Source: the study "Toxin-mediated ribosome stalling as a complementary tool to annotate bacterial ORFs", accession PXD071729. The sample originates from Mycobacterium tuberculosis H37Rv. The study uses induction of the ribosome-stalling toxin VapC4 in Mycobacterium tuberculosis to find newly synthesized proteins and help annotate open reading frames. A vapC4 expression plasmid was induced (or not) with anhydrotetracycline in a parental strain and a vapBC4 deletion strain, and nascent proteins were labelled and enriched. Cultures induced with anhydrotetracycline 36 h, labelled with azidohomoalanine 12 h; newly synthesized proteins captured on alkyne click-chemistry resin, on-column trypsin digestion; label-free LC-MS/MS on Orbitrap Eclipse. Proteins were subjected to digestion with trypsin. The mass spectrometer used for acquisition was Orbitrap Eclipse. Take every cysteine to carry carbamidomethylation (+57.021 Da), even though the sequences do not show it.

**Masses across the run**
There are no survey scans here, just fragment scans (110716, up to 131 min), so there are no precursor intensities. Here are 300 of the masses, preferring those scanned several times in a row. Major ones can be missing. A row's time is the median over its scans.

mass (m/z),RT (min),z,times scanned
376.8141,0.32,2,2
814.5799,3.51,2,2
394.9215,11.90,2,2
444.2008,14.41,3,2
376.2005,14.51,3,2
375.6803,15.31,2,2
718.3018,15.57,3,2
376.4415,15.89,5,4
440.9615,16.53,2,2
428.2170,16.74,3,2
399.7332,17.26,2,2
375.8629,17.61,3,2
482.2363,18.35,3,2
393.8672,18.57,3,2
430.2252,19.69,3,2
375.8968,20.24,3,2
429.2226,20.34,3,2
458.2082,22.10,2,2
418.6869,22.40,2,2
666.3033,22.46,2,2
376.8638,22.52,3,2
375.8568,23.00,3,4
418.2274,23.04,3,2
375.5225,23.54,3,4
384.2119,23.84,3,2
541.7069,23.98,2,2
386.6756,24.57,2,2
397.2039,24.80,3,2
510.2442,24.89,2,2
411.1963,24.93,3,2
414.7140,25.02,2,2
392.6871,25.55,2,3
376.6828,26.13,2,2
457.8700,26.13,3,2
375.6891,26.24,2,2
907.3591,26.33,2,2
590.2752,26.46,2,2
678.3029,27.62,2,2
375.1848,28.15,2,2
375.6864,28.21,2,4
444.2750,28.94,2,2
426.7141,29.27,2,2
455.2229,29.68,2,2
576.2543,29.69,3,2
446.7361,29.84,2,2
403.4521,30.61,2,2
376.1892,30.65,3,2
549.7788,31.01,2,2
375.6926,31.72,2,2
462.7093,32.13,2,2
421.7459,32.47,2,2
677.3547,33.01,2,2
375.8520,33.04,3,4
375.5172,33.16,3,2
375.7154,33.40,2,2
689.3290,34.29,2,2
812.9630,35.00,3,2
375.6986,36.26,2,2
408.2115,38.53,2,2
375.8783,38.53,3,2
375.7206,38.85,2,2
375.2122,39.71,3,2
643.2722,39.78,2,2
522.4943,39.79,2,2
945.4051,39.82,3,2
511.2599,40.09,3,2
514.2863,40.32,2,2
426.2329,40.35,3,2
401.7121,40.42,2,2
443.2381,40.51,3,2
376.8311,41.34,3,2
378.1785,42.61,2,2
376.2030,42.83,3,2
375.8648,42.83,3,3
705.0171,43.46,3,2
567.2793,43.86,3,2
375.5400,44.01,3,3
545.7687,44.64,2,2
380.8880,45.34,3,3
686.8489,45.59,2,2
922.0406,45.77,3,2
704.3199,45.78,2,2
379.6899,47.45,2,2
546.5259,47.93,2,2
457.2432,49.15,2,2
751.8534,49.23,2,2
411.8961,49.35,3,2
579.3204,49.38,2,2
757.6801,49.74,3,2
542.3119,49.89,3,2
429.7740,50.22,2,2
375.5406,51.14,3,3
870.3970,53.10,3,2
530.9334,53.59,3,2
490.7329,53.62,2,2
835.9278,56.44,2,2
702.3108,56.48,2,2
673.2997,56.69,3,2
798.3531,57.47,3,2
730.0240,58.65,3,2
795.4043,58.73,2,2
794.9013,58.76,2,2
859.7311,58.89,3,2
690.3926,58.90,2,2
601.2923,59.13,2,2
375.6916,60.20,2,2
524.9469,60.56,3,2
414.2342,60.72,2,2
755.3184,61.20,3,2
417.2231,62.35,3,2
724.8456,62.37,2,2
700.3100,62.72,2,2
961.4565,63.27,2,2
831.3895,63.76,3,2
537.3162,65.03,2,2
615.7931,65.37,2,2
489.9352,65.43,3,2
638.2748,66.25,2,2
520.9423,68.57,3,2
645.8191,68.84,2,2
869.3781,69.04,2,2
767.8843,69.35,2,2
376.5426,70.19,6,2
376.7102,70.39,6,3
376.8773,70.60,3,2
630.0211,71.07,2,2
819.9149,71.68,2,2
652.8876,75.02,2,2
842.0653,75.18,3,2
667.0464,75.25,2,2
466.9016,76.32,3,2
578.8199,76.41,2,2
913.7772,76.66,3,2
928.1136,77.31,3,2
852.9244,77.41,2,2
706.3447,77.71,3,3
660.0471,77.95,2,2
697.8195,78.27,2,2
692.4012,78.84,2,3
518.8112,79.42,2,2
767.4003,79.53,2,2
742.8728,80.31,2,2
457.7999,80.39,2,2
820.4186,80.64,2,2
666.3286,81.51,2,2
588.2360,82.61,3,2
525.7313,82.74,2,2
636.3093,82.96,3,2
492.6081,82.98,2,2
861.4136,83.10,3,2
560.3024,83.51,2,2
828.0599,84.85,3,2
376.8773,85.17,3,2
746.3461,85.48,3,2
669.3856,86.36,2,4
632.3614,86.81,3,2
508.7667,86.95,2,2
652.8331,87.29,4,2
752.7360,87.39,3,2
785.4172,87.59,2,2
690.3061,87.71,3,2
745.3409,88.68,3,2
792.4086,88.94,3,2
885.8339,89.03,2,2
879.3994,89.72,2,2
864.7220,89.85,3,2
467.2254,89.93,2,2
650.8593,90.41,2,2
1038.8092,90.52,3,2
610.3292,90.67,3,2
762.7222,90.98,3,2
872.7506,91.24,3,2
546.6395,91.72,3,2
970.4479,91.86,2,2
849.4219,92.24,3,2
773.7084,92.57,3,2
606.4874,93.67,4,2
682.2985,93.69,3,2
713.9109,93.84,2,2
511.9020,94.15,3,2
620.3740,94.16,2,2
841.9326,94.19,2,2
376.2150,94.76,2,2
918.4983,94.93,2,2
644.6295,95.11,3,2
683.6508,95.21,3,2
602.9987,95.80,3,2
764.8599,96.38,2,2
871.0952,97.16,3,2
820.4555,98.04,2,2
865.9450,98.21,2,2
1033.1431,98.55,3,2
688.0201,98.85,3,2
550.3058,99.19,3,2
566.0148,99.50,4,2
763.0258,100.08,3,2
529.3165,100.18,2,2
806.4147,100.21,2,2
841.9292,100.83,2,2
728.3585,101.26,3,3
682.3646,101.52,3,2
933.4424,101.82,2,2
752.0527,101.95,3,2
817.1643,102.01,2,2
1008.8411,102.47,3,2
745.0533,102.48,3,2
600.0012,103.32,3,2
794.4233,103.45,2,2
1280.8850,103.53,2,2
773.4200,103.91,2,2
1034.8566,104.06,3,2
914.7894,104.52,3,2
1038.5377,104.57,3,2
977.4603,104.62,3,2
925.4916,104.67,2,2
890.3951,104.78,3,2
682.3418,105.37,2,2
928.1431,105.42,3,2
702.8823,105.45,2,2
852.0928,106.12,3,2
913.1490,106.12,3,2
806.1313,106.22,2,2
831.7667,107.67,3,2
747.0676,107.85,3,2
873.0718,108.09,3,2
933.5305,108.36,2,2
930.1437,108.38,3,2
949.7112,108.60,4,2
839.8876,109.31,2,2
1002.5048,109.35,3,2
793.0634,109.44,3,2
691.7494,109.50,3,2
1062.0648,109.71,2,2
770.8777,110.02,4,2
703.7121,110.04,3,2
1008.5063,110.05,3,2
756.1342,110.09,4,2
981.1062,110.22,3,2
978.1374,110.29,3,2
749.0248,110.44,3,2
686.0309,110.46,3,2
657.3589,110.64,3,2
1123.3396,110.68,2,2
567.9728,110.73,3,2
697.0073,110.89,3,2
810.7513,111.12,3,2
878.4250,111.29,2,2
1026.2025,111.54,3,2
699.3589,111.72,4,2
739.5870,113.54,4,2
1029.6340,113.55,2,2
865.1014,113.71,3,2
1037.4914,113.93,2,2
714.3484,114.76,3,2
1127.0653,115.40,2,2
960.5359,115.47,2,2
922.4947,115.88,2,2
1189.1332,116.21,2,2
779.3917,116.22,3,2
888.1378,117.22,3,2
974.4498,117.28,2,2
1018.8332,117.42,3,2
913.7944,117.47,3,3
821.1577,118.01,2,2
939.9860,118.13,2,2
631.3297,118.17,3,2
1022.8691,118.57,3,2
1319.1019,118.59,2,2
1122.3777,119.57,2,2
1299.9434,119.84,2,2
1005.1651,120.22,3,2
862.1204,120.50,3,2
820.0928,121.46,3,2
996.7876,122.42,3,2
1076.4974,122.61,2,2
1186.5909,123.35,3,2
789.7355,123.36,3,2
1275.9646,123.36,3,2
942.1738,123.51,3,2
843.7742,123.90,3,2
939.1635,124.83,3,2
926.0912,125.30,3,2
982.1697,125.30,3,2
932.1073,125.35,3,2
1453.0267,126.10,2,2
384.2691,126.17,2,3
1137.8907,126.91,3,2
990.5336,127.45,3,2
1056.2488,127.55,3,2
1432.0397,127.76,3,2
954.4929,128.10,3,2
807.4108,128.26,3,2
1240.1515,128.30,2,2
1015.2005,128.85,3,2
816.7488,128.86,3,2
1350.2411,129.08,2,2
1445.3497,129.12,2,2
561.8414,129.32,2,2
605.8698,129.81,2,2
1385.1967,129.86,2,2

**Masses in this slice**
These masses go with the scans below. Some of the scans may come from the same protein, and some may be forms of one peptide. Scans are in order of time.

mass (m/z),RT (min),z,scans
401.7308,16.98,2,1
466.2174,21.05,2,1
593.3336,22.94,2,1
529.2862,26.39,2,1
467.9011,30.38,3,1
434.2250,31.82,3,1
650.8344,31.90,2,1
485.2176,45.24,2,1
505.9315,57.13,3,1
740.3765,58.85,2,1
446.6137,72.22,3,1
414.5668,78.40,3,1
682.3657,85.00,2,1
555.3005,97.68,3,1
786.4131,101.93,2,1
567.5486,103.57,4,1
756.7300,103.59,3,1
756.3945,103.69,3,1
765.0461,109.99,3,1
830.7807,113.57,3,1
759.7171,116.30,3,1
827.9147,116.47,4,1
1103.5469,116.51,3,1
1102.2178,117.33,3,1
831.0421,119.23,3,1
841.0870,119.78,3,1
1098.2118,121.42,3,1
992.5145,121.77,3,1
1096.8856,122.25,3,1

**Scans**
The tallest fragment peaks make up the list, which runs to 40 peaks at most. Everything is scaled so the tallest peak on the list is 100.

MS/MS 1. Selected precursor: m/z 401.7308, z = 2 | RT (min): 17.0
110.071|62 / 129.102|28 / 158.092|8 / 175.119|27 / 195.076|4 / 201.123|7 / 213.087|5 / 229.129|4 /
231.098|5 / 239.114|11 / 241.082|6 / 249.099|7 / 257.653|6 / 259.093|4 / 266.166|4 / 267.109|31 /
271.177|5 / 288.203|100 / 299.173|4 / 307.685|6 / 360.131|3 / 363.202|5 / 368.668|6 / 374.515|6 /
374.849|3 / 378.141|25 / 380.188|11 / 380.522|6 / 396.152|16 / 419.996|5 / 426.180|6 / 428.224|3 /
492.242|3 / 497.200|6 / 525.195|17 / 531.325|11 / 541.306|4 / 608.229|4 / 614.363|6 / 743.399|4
Best candidate: RLSEAAR - possible, 60%; alternatively none of these - possible, 40%
What each peak is: 158.092: y1-NH3; 175.119: y1; 229.129: y2-NH3; 428.224: y4-H2O

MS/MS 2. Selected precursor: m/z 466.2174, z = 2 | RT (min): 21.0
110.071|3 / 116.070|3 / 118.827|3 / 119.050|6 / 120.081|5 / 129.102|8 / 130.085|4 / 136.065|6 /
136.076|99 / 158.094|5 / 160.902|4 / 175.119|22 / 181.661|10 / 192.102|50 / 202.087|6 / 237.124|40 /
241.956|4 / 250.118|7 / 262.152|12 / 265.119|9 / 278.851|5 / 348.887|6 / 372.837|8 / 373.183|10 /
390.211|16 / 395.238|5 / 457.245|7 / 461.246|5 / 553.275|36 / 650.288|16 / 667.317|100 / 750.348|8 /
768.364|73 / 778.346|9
Best candidate: YTNYQSR - confident, 99%
What each peak is: 136.076: Imm-Y; 158.094: y1-NH3; 175.119: y1; 237.124: a2; 262.152: y2; 265.119: b2; 373.183: y3-NH3; 390.211: y3; 553.275: y4; 650.288: y5-NH3; 667.317: y5; 750.348: y6-H2O; 768.364: y6

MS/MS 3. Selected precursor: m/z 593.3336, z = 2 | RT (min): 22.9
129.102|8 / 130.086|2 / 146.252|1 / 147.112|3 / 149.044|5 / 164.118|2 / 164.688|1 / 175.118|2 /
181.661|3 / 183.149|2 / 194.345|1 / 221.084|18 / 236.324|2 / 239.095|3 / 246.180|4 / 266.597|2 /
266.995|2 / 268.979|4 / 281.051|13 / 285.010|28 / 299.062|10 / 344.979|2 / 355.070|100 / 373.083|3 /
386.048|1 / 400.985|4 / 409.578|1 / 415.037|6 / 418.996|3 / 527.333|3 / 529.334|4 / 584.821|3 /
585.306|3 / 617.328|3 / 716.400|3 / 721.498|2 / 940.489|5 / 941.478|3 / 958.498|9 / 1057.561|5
Best candidate: KVNQVNQEVK - probable, 90%
What each peak is: 129.102: y1-H2O; 130.086: y1-NH3; 147.112: y1; 246.180: y2; 584.821: p-NH3²⁺; 617.328: y5; 716.400: y6; 940.489: b8; 941.478: y8-NH3; 958.498: y8; 1057.561: y9

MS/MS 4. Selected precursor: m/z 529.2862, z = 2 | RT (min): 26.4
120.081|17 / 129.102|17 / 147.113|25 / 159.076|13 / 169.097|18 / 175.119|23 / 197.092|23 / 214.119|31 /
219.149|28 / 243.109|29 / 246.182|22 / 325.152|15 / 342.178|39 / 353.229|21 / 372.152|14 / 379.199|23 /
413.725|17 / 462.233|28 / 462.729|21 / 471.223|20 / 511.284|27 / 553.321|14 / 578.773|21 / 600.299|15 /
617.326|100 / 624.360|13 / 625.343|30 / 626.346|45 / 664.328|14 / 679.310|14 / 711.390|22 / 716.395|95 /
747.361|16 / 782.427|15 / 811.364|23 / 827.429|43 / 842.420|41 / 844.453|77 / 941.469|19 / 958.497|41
Against scan 3, this peptide measures about 128.09 Da lighter. Shared peaks include that scan's y1, y2, y5, y6 and y8.
Best candidate: VNQVNQEVK - confident, 99%
What each peak is: 129.102: y1-H2O; 147.113: y1; 197.092: b2-NH3; 214.119: b2; 243.109: int NQ; 246.182: y2; 325.152: b3-NH3; 342.178: b3; 372.152: int NQE; 413.725: y7-H2O²⁺; 471.223: int VNQE; 600.299: y5-NH3; 617.326: y5; 716.395: y6; 827.429: y7-NH3; 844.453: y7; 941.469: y8-NH3; 958.497: y8
Probably mixed in: ASASNGSDDASAHIQR/3 at m/z 529.58, with 159.076: b2; 175.119: y1; 553.321: y4; 624.360: y5; 711.390: y6; 782.427: y7

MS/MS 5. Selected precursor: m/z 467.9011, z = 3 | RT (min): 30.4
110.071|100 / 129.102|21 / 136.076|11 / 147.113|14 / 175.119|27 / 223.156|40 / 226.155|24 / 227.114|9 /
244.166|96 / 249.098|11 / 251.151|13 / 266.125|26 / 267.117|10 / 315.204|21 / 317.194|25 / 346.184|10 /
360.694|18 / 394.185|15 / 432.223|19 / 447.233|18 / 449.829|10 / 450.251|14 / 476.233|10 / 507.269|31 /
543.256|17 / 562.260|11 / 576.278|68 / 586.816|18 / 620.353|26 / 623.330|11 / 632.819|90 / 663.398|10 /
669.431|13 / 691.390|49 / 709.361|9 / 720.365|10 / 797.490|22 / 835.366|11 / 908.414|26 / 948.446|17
Best candidate: HISRPTYDDAAR - confident, 99%
What each peak is: 110.071: Imm-H; 136.076: Imm-Y; 175.119: y1; 223.156: a2; 251.151: b2; 317.194: y3; 432.223: y4; 543.256: b9²⁺; 576.278: y10²⁺; 632.819: y11²⁺; 908.414: y8
Probably mixed in: HQQILAPK/2 at m/z 467.78, with 147.113: y1; 244.166: y2; 266.125: b2; 315.204: y3; 394.185: b3; 507.269: b4; 620.353: b5; 669.431: y6; 691.390: b6; 797.490: y7

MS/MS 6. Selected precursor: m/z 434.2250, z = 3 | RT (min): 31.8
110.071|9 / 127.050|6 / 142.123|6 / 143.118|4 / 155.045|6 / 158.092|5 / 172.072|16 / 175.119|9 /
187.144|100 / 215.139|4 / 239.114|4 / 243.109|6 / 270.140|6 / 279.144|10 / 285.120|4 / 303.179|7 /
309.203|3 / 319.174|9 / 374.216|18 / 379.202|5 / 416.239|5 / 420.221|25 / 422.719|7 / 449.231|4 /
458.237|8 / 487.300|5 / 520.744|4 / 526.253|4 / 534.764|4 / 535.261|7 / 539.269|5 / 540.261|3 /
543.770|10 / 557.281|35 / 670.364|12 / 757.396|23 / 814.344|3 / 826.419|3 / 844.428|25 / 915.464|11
Best candidate: TIGNASSLHTSGR - confident, 99%
What each peak is: 110.071: Imm-H; 158.092: y1-NH3; 172.072: int GN; 175.119: y1; 187.144: a2; 215.139: b2; 239.114: int HT; 243.109: int GNA; 270.140: y5-H2O²⁺; 279.144: y5²⁺; 319.174: y3; 379.202: y7²⁺; 420.221: y4; 422.719: y8²⁺; 449.231: y9-H2O²⁺; 458.237: y9²⁺; 534.764: y11-H2O²⁺; 539.269: y5-H2O; 543.770: y11²⁺; 557.281: y5; 670.364: y6; 757.396: y7; 826.419: y8-H2O; 844.428: y8; 915.464: y9

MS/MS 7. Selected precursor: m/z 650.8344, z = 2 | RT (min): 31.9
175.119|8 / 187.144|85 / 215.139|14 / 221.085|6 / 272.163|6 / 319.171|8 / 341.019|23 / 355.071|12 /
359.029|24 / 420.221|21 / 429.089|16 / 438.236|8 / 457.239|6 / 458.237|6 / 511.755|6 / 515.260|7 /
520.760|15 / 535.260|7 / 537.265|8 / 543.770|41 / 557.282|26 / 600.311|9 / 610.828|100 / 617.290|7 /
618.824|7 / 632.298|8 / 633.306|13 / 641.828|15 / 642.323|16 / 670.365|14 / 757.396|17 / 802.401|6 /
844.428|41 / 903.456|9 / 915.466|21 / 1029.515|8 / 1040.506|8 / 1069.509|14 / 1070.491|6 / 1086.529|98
The same neutral mass as scan 6, at another charge and at about the same time. Shared peaks include that scan's y4, y5, y6, y7, y8, y9, y9²⁺ and y11²⁺.
Best candidate: TIGNASSLHTSGR - confident, 99%
What each peak is: 175.119: y1; 187.144: a2; 215.139: b2; 272.163: b3; 319.171: y3; 420.221: y4; 457.239: b5; 458.237: y9²⁺; 515.260: y10²⁺; 543.770: y11²⁺; 557.282: y5; 600.311: y12²⁺; 641.828: p-H2O²⁺; 642.323: p-NH3²⁺; 670.365: y6; 757.396: y7; 844.428: y8; 915.466: y9; 1029.515: y10; 1086.529: y11

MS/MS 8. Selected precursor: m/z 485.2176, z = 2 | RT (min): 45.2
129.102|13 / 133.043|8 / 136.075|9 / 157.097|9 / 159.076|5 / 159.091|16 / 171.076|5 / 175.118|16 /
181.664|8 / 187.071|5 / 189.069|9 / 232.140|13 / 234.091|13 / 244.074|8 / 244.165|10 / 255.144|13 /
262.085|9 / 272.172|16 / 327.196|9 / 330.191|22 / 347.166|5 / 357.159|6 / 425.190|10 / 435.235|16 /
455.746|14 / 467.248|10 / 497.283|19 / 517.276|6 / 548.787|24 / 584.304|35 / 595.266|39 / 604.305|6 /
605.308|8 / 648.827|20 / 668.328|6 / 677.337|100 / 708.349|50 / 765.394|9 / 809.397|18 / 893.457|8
Best candidate: CTLCYPR - confident, 99%
What each peak is: 133.043: a1; 136.075: Imm-Y; 175.118: y1; 234.091: a2; 244.074: b2-H2O; 255.144: y2-NH3; 262.085: b2; 272.172: y2; 357.159: b3-H2O; 435.235: y3; 595.266: y4; 708.349: y5; 809.397: y6

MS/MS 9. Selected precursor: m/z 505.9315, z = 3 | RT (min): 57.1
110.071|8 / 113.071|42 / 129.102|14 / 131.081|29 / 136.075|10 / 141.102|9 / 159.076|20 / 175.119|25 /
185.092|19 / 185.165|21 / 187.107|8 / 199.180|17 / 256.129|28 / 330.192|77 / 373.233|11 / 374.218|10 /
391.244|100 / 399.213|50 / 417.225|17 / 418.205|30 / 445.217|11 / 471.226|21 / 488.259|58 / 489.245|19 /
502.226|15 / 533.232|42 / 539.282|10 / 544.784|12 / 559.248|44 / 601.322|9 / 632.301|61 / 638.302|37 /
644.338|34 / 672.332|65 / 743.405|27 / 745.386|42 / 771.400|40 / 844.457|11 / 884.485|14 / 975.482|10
Best candidate: RTEDGIVLVDQDR - confident, 99%
What each peak is: 175.119: y1; 418.205: y3; 502.226: b4; 533.232: y4; 559.248: b5; 632.301: y5; 644.338: a6; 672.332: b6; 743.405: a7; 745.386: y6; 771.400: b7; 844.457: y7; 884.485: b8

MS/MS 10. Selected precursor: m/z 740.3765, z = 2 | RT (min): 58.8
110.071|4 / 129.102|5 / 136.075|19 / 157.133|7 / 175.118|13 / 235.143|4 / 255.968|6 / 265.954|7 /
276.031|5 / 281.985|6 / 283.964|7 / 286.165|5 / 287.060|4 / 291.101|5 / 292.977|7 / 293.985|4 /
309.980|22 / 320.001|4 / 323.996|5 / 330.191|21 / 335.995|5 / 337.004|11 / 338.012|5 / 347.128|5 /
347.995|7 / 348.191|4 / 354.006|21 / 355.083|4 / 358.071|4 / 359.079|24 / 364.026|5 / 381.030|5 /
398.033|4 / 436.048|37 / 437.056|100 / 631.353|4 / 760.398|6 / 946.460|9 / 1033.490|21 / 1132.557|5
Best candidate: ALYVSGEESAGQIR - probable, 90%
What each peak is: 136.075: Imm-Y; 157.133: a2; 175.118: y1; 348.191: b3; 631.353: y6; 760.398: y7; 946.460: y9; 1033.490: y10; 1132.557: y11

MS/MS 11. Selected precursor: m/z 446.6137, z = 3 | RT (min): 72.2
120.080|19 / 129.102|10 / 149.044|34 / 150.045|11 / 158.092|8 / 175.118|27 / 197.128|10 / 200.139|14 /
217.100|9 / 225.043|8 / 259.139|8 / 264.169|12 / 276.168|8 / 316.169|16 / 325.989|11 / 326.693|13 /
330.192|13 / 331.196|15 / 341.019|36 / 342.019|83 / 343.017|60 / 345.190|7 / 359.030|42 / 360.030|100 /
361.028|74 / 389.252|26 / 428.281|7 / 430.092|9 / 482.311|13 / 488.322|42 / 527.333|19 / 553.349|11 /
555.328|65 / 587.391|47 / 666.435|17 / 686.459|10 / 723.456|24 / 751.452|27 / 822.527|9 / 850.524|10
Best candidate: TSRPIPVVVLTR - confident, 99%
What each peak is: 158.092: y1-NH3; 175.118: y1; 259.139: y2-NH3; 276.168: y2; 326.693: b6²⁺; 345.190: b3; 389.252: y3; 488.322: y4; 527.333: a5; 555.328: b5; 587.391: y5; 686.459: y6; 723.456: a7; 751.452: b7; 822.527: a8; 850.524: b8

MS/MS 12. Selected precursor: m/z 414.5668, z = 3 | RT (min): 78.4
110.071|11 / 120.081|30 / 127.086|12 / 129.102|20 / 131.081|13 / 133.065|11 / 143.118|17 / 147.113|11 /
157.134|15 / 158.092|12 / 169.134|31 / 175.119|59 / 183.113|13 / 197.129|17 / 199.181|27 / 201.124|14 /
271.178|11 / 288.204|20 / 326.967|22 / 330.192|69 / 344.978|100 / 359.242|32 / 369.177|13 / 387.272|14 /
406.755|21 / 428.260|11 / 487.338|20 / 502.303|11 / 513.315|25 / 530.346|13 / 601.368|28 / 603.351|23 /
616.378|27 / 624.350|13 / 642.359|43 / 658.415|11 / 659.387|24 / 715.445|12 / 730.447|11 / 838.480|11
Best candidate: GLSEPEK[+43.0058]ALVR - unlikely, 35%; alternatively none of these - likely, 65%
What each peak is: 143.118: a2; 158.092: y1-NH3; 175.119: y1; 369.177: b4-H2O; 387.272: y3; 428.260: y7²⁺; 838.480: y7-NH3

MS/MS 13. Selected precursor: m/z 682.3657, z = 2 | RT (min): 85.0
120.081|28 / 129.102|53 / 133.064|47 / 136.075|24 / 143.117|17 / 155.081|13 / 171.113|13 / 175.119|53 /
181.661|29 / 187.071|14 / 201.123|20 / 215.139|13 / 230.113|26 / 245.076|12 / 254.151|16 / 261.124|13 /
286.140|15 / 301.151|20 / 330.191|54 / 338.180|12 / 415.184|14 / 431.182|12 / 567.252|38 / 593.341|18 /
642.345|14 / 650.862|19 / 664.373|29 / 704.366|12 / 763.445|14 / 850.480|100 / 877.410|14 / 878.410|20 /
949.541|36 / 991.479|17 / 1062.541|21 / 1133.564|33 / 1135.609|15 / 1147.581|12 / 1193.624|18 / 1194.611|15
Best candidate: VADEVSVAFTAVR - confident, 99%
What each peak is: 120.081: Imm-F; 143.117: a2; 171.113: b2; 175.119: y1; 286.140: b3; 415.184: b4; 593.341: y5; 664.373: y6; 763.445: y7; 850.480: y8; 949.541: y9; 1193.624: y11

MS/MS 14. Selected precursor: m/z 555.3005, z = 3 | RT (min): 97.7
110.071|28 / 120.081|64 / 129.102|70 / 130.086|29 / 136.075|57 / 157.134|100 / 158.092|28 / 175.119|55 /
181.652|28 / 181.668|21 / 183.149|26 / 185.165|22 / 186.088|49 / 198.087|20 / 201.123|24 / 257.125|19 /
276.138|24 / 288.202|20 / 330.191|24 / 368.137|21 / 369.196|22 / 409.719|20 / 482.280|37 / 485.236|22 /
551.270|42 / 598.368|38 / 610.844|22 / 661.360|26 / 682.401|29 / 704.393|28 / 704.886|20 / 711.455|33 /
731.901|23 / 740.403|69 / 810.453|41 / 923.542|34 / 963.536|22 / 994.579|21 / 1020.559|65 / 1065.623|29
Best candidate: NAAPSGTAALQSLLHGR - confident, 99%
What each peak is: 110.071: Imm-H; 158.092: a2; 175.119: y1; 186.088: b2; 257.125: b3; 369.196: y3; 482.280: y4; 485.236: int PSGTAA; 682.401: y6; 704.393: y14²⁺; 810.453: y7; 923.542: y8; 994.579: y9; 1065.623: y10

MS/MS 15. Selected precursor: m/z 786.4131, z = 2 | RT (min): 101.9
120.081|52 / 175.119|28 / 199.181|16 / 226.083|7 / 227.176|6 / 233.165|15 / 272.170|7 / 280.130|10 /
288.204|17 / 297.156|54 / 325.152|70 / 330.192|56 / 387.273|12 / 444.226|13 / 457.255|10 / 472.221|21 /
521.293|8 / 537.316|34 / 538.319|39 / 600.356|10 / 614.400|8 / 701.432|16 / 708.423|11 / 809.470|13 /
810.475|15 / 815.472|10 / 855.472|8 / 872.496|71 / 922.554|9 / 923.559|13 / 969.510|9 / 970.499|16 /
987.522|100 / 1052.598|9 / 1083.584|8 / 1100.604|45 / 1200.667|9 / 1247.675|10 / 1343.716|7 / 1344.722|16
Best candidate: [-17.0265]-QNVFLDGNSNLVLR - confident, 99%
What each peak is: 120.081: Imm-F; 175.119: y1; 226.083: b2; 288.204: y2; 297.156: a3; 325.152: b3; 387.273: y3; 444.226: a4; 472.221: b4; 614.400: y5; 701.432: y6; 815.472: y7; 855.472: y8-NH3; 872.496: y8; 969.510: y9-H2O; 970.499: y9-NH3; 987.522: y9; 1083.584: y10-NH3; 1100.604: y10; 1247.675: y11

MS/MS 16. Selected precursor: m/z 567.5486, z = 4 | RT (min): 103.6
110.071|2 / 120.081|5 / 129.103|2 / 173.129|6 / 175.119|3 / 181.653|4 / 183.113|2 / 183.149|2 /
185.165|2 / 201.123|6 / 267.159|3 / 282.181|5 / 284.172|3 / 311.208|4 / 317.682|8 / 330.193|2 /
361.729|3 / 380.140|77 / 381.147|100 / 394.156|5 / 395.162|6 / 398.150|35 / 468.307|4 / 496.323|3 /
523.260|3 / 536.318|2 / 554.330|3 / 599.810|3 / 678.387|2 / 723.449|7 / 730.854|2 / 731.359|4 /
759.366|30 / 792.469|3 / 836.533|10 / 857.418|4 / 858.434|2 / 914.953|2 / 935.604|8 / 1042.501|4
Best candidate: TPIKNPVGFDRPQFFGQYR - probable, 90%
What each peak is: 120.081: Imm-F; 175.119: y1; 317.682: b6-NH3²⁺; 523.260: y4; 536.318: b5-H2O; 554.330: b5; 599.810: y9²⁺; 730.854: y11²⁺; 759.366: y12²⁺; 857.418: y14²⁺; 1042.501: y8
Probably mixed in: VTVLNLLVHK/2 at m/z 568.36, with 201.123: b2; 284.172: y2; 496.323: y4; 723.449: y6; 836.533: y7; 935.604: y8

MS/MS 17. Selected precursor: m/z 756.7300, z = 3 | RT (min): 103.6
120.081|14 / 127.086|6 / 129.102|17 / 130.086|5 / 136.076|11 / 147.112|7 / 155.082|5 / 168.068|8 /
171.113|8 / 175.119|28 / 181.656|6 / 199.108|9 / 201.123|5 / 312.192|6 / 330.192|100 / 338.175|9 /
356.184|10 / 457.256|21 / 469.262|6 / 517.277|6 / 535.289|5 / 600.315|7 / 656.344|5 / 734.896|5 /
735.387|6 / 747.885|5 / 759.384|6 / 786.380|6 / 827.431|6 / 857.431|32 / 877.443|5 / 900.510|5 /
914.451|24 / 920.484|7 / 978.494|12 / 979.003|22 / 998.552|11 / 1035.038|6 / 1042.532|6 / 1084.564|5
Best candidate: TPIKNPVGFDRPQFFGQYR with an M+1 precursor - probable, 90%
What each peak is: 120.081: Imm-F; 136.076: Imm-Y; 171.113: a2; 175.119: y1; 199.108: b2; 312.192: b3; 469.262: b9-NH3²⁺; 535.289: b10²⁺; 857.431: y14²⁺; 914.451: y15²⁺; 978.494: y16²⁺; 979.003: y16²⁺ iso1; 1035.038: y17²⁺

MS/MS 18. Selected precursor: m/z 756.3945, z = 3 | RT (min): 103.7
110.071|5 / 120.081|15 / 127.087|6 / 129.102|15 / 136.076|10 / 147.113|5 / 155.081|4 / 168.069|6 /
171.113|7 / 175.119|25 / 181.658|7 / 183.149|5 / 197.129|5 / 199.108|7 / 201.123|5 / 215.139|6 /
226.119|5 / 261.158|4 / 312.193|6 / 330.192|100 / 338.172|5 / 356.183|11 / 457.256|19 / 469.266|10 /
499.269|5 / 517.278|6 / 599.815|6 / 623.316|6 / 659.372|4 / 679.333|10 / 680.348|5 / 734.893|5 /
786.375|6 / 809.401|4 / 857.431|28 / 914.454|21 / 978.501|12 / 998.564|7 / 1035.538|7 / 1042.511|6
Same neutral mass as scan 16, at another charge and at about the same time. Recurring here: scan 16's y1, y8, y9²⁺ and y14²⁺.
Best candidate: TPIKNPVGFDRPQFFGQYR - probable, 90%
What each peak is: 120.081: Imm-F; 136.076: Imm-Y; 171.113: a2; 175.119: y1; 199.108: b2; 312.193: b3; 469.266: b9-NH3²⁺; 599.815: y9²⁺; 857.431: y14²⁺; 914.454: y15²⁺; 978.501: y16²⁺; 1042.511: y8

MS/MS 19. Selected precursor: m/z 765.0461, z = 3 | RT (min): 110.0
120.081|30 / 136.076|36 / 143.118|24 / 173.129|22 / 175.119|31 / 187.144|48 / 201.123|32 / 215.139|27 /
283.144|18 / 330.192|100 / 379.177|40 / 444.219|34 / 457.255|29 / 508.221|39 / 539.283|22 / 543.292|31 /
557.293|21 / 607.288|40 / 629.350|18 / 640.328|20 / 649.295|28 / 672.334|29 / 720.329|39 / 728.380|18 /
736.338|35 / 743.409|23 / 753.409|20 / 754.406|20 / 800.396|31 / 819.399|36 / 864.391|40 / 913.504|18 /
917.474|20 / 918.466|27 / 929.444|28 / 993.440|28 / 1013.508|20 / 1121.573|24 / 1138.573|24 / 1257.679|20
Best candidate: TLDNLTIVTTDLEQEVEGM[+15.9949]R - probable, 90%
What each peak is: 175.119: y1; 187.144: a2; 215.139: b2; 379.177: y3; 444.219: y4-CH4SO; 508.221: y4; 539.283: b5-H2O; 543.292: y5-CH4SO; 557.293: b5; 607.288: y5; 640.328: b6-H2O; 672.334: y6-CH4SO; 736.338: y6; 753.409: b7-H2O; 754.406: b7-NH3; 800.396: y7-CH4SO; 864.391: y7; 993.440: y8

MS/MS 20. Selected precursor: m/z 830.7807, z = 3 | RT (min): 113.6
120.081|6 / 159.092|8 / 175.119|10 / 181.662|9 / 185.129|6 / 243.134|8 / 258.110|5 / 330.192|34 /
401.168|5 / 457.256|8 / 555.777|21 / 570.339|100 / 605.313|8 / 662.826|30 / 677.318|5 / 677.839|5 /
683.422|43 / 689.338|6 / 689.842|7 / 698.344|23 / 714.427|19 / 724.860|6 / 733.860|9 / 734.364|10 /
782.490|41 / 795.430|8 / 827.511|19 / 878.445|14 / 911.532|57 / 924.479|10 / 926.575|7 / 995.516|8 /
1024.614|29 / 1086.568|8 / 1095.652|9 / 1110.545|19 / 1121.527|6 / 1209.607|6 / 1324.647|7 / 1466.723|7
Best candidate: LSLGHTSVEADVDAALEVLPGAVAR - confident, 99%
What each peak is: 175.119: y1; 185.129: int AL; 243.134: int LE; 258.110: int DAA; 401.168: int ADVD; 555.777: b11²⁺; 570.339: y6; 605.313: b12²⁺; 662.826: b13²⁺; 683.422: y7; 689.338: b14-H2O²⁺; 689.842: b14-H2O²⁺ iso1; 698.344: b14²⁺; 724.860: b15-H2O²⁺; 733.860: b15²⁺; 734.364: b15²⁺ iso1; 782.490: y8; 795.430: b8; 911.532: y9; 924.479: b9; 995.516: b10; 1024.614: y10; 1095.652: y11; 1110.545: b11; 1209.607: b12; 1324.647: b13; 1466.723: b15

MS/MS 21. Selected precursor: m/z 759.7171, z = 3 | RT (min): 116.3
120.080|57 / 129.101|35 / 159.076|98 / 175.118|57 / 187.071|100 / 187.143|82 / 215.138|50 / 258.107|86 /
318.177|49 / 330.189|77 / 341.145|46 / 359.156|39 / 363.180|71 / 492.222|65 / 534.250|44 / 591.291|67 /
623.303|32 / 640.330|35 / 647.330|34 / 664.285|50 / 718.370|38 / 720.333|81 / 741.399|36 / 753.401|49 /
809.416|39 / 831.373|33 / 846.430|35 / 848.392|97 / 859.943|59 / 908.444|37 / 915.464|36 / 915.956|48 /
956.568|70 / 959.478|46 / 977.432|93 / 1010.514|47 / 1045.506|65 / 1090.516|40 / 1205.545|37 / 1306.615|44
Relative to scan 19, this peptide measures about 15.99 Da lighter. The peaks in common include scan 19's b2 and y1. Moved by the same mass: that scan's y3 to 363.180, y4 to 492.222, y5 to 591.291, y7 to 848.392, y8 to 977.432.
Best candidate: TLDNLTIVTTDLEQEVEGMR - confident, 99%
What each peak is: 159.076: int EG-CO; 175.118: y1; 187.071: int EG; 187.143: a2; 215.138: b2; 258.107: int EQ; 363.180: y3; 492.222: y4; 591.291: y5; 640.330: b6-H2O; 720.333: y6; 831.373: y7-NH3; 848.392: y7; 977.432: y8; 1090.516: y9; 1205.545: y10

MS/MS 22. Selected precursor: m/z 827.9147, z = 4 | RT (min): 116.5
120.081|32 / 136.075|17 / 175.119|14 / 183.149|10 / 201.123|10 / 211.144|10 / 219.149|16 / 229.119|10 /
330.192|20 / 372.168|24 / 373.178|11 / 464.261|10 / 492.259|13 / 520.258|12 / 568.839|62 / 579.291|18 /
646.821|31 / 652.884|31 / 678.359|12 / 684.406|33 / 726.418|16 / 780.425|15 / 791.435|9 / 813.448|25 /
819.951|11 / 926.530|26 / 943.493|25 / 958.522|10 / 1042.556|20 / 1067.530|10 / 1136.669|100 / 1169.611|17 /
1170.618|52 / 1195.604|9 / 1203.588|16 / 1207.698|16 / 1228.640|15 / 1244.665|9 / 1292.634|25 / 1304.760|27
Best candidate: VFPVLNLAVGGSGGGDPATGSYPQEM[+15.9949]LVDW[+3.9949]VR - possible, 40%; alternatively none of these - possible, 60%
What each peak is: 120.081: Imm-F; 136.075: Imm-Y; 175.119: y1; 219.149: a2; 464.261: y3; 579.291: y4; 646.821: y10²⁺; 678.359: y5; 791.435: y6; 1067.530: y8; 1228.640: y10-CH4SO; 1292.634: y10

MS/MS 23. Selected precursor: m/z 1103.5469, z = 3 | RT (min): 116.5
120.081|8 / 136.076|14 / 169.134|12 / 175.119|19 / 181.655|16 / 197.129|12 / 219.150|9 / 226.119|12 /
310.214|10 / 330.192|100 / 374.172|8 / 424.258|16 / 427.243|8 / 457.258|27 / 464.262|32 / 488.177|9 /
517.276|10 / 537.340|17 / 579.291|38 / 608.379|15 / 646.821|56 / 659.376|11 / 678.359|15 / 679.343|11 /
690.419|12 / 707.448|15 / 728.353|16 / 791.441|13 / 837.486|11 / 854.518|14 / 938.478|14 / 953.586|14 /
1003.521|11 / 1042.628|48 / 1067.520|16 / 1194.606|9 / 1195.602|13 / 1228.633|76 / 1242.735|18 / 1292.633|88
Best candidate: VFPVLNLAVGGSGGGDPATGSYPQEM[+15.9949]LVDW[+3.9949]VR - possible, 40%; alternatively none of these - possible, 60%
What each peak is: 120.081: Imm-F; 136.076: Imm-Y; 169.134: int PV-CO; 175.119: y1; 197.129: int PV; 219.150: a2; 226.119: int PQ; 310.214: int PVL; 424.258: int PVLN; 464.262: y3; 537.340: int PVLNL; 579.291: y4; 608.379: int PVLNLA; 646.821: y10²⁺; 678.359: y5; 728.353: y11²⁺; 791.441: y6; 837.486: b8-NH3; 854.518: b8; 938.478: y7; 953.586: b9; 1003.521: y8-CH4SO; 1067.520: y8; 1228.633: y10-CH4SO; 1292.633: y10

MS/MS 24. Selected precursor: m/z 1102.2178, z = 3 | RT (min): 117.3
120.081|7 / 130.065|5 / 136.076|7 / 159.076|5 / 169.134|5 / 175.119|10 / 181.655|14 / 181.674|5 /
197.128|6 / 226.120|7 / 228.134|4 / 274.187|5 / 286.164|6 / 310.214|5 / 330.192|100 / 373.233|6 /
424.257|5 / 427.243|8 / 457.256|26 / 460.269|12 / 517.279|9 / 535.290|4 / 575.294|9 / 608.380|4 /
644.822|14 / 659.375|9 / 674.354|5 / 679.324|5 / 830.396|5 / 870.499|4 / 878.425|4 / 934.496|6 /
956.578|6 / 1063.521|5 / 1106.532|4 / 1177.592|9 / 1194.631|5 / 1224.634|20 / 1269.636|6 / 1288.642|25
Best candidate: VFPVLNLAVGGSGGGDPATGSYPQEM[+15.9949]LVDWVR - probable, 90%
What each peak is: 120.081: Imm-F; 136.076: Imm-Y; 175.119: y1; 228.134: int AVG; 274.187: y2; 310.214: int PVL; 424.257: int PVLN; 460.269: y3; 575.294: y4; 608.380: int PVLNLA; 644.822: y10²⁺; 674.354: y5; 934.496: y7; 1063.521: y8; 1194.631: b13-NH3; 1224.634: y10-CH4SO; 1288.642: y10

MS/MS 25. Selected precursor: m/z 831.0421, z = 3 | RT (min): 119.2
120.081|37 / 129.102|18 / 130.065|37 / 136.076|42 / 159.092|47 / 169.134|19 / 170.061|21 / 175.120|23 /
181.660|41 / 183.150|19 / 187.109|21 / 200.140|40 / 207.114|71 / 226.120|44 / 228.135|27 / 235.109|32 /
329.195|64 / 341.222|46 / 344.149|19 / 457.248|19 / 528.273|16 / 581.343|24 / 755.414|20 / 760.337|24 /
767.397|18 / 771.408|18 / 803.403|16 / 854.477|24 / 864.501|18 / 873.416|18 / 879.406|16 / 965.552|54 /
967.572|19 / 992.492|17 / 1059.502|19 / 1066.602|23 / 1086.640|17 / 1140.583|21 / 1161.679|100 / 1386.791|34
Best candidate: FNCLAPGMWPAWWLSNDDPGR with an M+1 precursor - possible, 55%; alternatively none of these - possible, 45%
What each peak is: 120.081: Imm-F; 159.092: Imm-W; 175.120: y1; 329.195: y3; 760.337: b7; 873.416: y8; 1059.502: y9

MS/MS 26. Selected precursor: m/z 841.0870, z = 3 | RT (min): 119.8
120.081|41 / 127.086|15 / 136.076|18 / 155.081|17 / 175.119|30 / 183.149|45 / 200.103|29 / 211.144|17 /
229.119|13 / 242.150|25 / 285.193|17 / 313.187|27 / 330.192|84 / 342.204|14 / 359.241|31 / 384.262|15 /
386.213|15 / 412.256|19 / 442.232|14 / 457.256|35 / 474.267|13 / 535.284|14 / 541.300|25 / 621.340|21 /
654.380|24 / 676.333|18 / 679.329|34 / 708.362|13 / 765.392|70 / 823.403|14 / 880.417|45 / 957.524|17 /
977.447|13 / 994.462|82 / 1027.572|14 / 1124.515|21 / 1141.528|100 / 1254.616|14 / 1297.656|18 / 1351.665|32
Best candidate: GAALVEILQDCPIFNDGSFDALR - confident, 99%
What each peak is: 120.081: Imm-F; 175.119: y1; 183.149: int PI-CO; 200.103: b3; 211.144: int PI; 229.119: int VE; 242.150: int LQ; 285.193: a4; 313.187: b4; 342.204: int LVE; 359.241: y3; 384.262: a5; 412.256: b5; 474.267: y4; 541.300: b6; 621.340: y5; 654.380: b7; 676.333: y12²⁺; 708.362: y6; 765.392: y7; 880.417: y8; 994.462: y9; 1124.515: y10-NH3; 1141.528: y10; 1254.616: y11; 1351.665: y12

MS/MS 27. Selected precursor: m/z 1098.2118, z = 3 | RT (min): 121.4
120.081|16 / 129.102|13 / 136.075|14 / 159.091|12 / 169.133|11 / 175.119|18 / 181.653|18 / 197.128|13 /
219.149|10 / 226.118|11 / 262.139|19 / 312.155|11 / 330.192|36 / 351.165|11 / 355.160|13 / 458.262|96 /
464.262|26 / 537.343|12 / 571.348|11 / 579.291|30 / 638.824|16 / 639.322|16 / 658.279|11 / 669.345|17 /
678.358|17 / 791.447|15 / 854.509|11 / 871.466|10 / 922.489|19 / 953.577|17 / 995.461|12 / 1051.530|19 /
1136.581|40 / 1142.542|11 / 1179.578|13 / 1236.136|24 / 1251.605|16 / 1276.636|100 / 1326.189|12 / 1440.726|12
Best candidate: VFPVLNLAVGGSGGGDPATGSYPQEMLVDW[+3.9949]VR - possible, 40%; alternatively none of these - possible, 60%
What each peak is: 120.081: Imm-F; 136.075: Imm-Y; 159.091: Imm-W; 169.133: int PV-CO; 175.119: y1; 197.128: int PV; 219.149: a2; 226.118: int PQ; 355.160: int PQE; 464.262: y3; 537.343: int PVLNL; 579.291: y4; 638.824: y10²⁺; 639.322: y10²⁺ iso1; 678.358: y5; 791.447: y6; 854.509: b8; 922.489: y7; 953.577: b9; 1051.530: y8; 1179.578: y9; 1276.636: y10; 1440.726: b16

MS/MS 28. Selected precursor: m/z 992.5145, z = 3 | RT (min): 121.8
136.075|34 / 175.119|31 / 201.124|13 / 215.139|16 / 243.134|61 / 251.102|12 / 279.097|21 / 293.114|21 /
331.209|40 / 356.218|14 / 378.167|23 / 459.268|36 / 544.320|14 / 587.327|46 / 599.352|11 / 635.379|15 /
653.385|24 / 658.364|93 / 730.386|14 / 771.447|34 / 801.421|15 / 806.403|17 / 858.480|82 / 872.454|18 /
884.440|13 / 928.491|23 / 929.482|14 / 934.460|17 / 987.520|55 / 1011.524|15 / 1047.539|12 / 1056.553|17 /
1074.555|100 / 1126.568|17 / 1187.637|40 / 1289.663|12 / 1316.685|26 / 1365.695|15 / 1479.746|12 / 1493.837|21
Best candidate: LELPTVSDGVDLGSLYELSESLAQQGVR - confident, 99%
What each peak is: 136.075: Imm-Y; 175.119: y1; 201.124: int TV; 215.139: a2; 243.134: b2; 293.114: int YE; 331.209: y3; 356.218: b3; 459.268: y4; 587.327: y5; 635.379: b6-H2O; 653.385: b6; 658.364: y6; 771.447: y7; 858.480: y8; 987.520: y9; 1074.555: y10; 1126.568: b11; 1187.637: y11; 1316.685: y12; 1365.695: b14-H2O; 1479.746: y13

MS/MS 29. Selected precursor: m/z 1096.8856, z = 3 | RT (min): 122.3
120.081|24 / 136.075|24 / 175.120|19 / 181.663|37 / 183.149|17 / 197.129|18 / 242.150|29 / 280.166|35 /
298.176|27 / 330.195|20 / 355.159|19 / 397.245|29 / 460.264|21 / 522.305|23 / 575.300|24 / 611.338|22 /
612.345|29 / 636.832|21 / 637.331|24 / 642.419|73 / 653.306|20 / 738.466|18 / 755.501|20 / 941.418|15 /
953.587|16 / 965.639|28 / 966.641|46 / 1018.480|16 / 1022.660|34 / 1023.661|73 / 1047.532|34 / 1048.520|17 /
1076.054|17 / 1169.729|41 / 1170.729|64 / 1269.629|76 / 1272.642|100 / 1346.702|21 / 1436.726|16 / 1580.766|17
Against scan 24, the neutral mass is about 16.00 Da lighter. Shared peaks include scan 24's y1, y3 and y4. Moved by the same mass, divided by the ion's charge: that scan's y8 to 1047.532, y10 to 1272.642, y10²⁺ to 636.832.
Best candidate: VFPVLNLAVGGSGGGDPATGSYPQEMLVDWVR - possible, 60%; alternatively none of these - possible, 40%
What each peak is: 120.081: Imm-F; 136.075: Imm-Y; 175.120: y1; 460.264: y3; 575.300: y4; 636.832: y10²⁺; 637.331: y10²⁺ iso1; 953.587: b9; 1047.532: y8; 1272.642: y10
Probably mixed in: IQPTVVVDPDPDGPLMSNEIFGPILPVVTVK/3 at m/z 1096.26, with 242.150: b2; 642.419: y6; 755.501: y7; 965.639: y9; 1022.660: y10; 1169.729: y11

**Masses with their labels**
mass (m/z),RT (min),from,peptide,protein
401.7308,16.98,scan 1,RLSEAAR (uncertain),"radA, if the peptide is right"
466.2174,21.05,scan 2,YTNYQSR,Rv1261c
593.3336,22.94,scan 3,KVNQVNQEVK,narH
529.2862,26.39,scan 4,VNQVNQEVK,narH
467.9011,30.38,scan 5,HISRPTYDDAAR,korB
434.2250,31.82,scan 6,TIGNASSLHTSGR,iscS
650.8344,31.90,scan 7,TIGNASSLHTSGR,iscS
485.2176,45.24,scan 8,CTLCYPR,narH
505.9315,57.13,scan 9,RTEDGIVLVDQDR,narH
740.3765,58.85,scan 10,ALYVSGEESAGQIR,radA
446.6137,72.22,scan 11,TSRPIPVVVLTR,Rv1261c
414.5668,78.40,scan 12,GLSEPEK[+43.0058]ALVR (only a guess),"Lipid/polyisoprenoid-binding YceI-like domain-containing protein (O07742), if the peptide is right"
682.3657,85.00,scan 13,VADEVSVAFTAVR,Lipid/polyisoprenoid-binding YceI-like domain-containing protein (O07742)
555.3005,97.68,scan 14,NAAPSGTAALQSLLHGR,korB
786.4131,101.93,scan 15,[-17.0265]-QNVFLDGNSNLVLR,"Possible beta-1,3-glucanase (O07242)"
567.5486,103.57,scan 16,TPIKNPVGFDRPQFFGQYR,"Possible beta-1,3-glucanase (O07242)"
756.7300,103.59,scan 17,TPIKNPVGFDRPQFFGQYR with an M+1 precursor,"Possible beta-1,3-glucanase (O07242)"
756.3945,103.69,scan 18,TPIKNPVGFDRPQFFGQYR,"Possible beta-1,3-glucanase (O07242)"
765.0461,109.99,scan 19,TLDNLTIVTTDLEQEVEGM[+15.9949]R,-
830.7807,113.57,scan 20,LSLGHTSVEADVDAALEVLPGAVAR,iscS
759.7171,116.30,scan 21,TLDNLTIVTTDLEQEVEGMR,-
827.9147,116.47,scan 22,VFPVLNLAVGGSGGGDPATGSYPQEM[+15.9949]LVDW[+3.9949]VR (only a guess),"Possible beta-1,3-glucanase (O07242), if the peptide is right"
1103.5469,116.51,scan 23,VFPVLNLAVGGSGGGDPATGSYPQEM[+15.9949]LVDW[+3.9949]VR (only a guess),"Possible beta-1,3-glucanase (O07242), if the peptide is right"
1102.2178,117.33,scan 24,VFPVLNLAVGGSGGGDPATGSYPQEM[+15.9949]LVDWVR,"Possible beta-1,3-glucanase (O07242)"
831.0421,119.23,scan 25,FNCLAPGMWPAWWLSNDDPGR with an M+1 precursor (uncertain),"Possible beta-1,3-glucanase (O07242), if the peptide is right"
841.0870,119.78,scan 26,GAALVEILQDCPIFNDGSFDALR,korB
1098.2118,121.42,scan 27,VFPVLNLAVGGSGGGDPATGSYPQEMLVDW[+3.9949]VR (only a guess),"Possible beta-1,3-glucanase (O07242), if the peptide is right"
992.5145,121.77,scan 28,LELPTVSDGVDLGSLYELSESLAQQGVR,bagA
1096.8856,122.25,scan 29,VFPVLNLAVGGSGGGDPATGSYPQEMLVDWVR (uncertain),"Possible beta-1,3-glucanase (O07242), if the peptide is right"

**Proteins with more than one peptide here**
- Scans 2 and 11: 2 peptides of F420H(2)-dependent quinone reductase Rv1261c (Rv1261c, P9WP13). These scans cover residues 130-148 of its 149 residues.
- Scans 3, 4, 8 and 9: 4 peptides of Probable respiratory nitrate reductase (Beta chain) NarH (narH, O06560). These scans cover residues 161-170, 205-217 and 245-251 of its 558 residues.
- Scans 5, 14 and 26: 3 peptides of 2-oxoglutarate oxidoreductase subunit KorB (korB, O53181). These scans cover residues 229-251, 332-343 and 351-367 of its 373 residues.
- Scans 6, 7 and 20: 2 peptides of IscS-like cysteine desulfurase (iscS, P9WQ71). These scans cover residues 26-38 and 356-380 of its 393 residues.
- Scans 15, 16, 17, 18 and 24: 3 peptides of Possible beta-1,3-glucanase (Rv0315, O07242). These scans cover residues 82-100, 104-117 and 261-292 of its 294 residues. Scans 22, 23, 25, 27 and 29 may belong here too.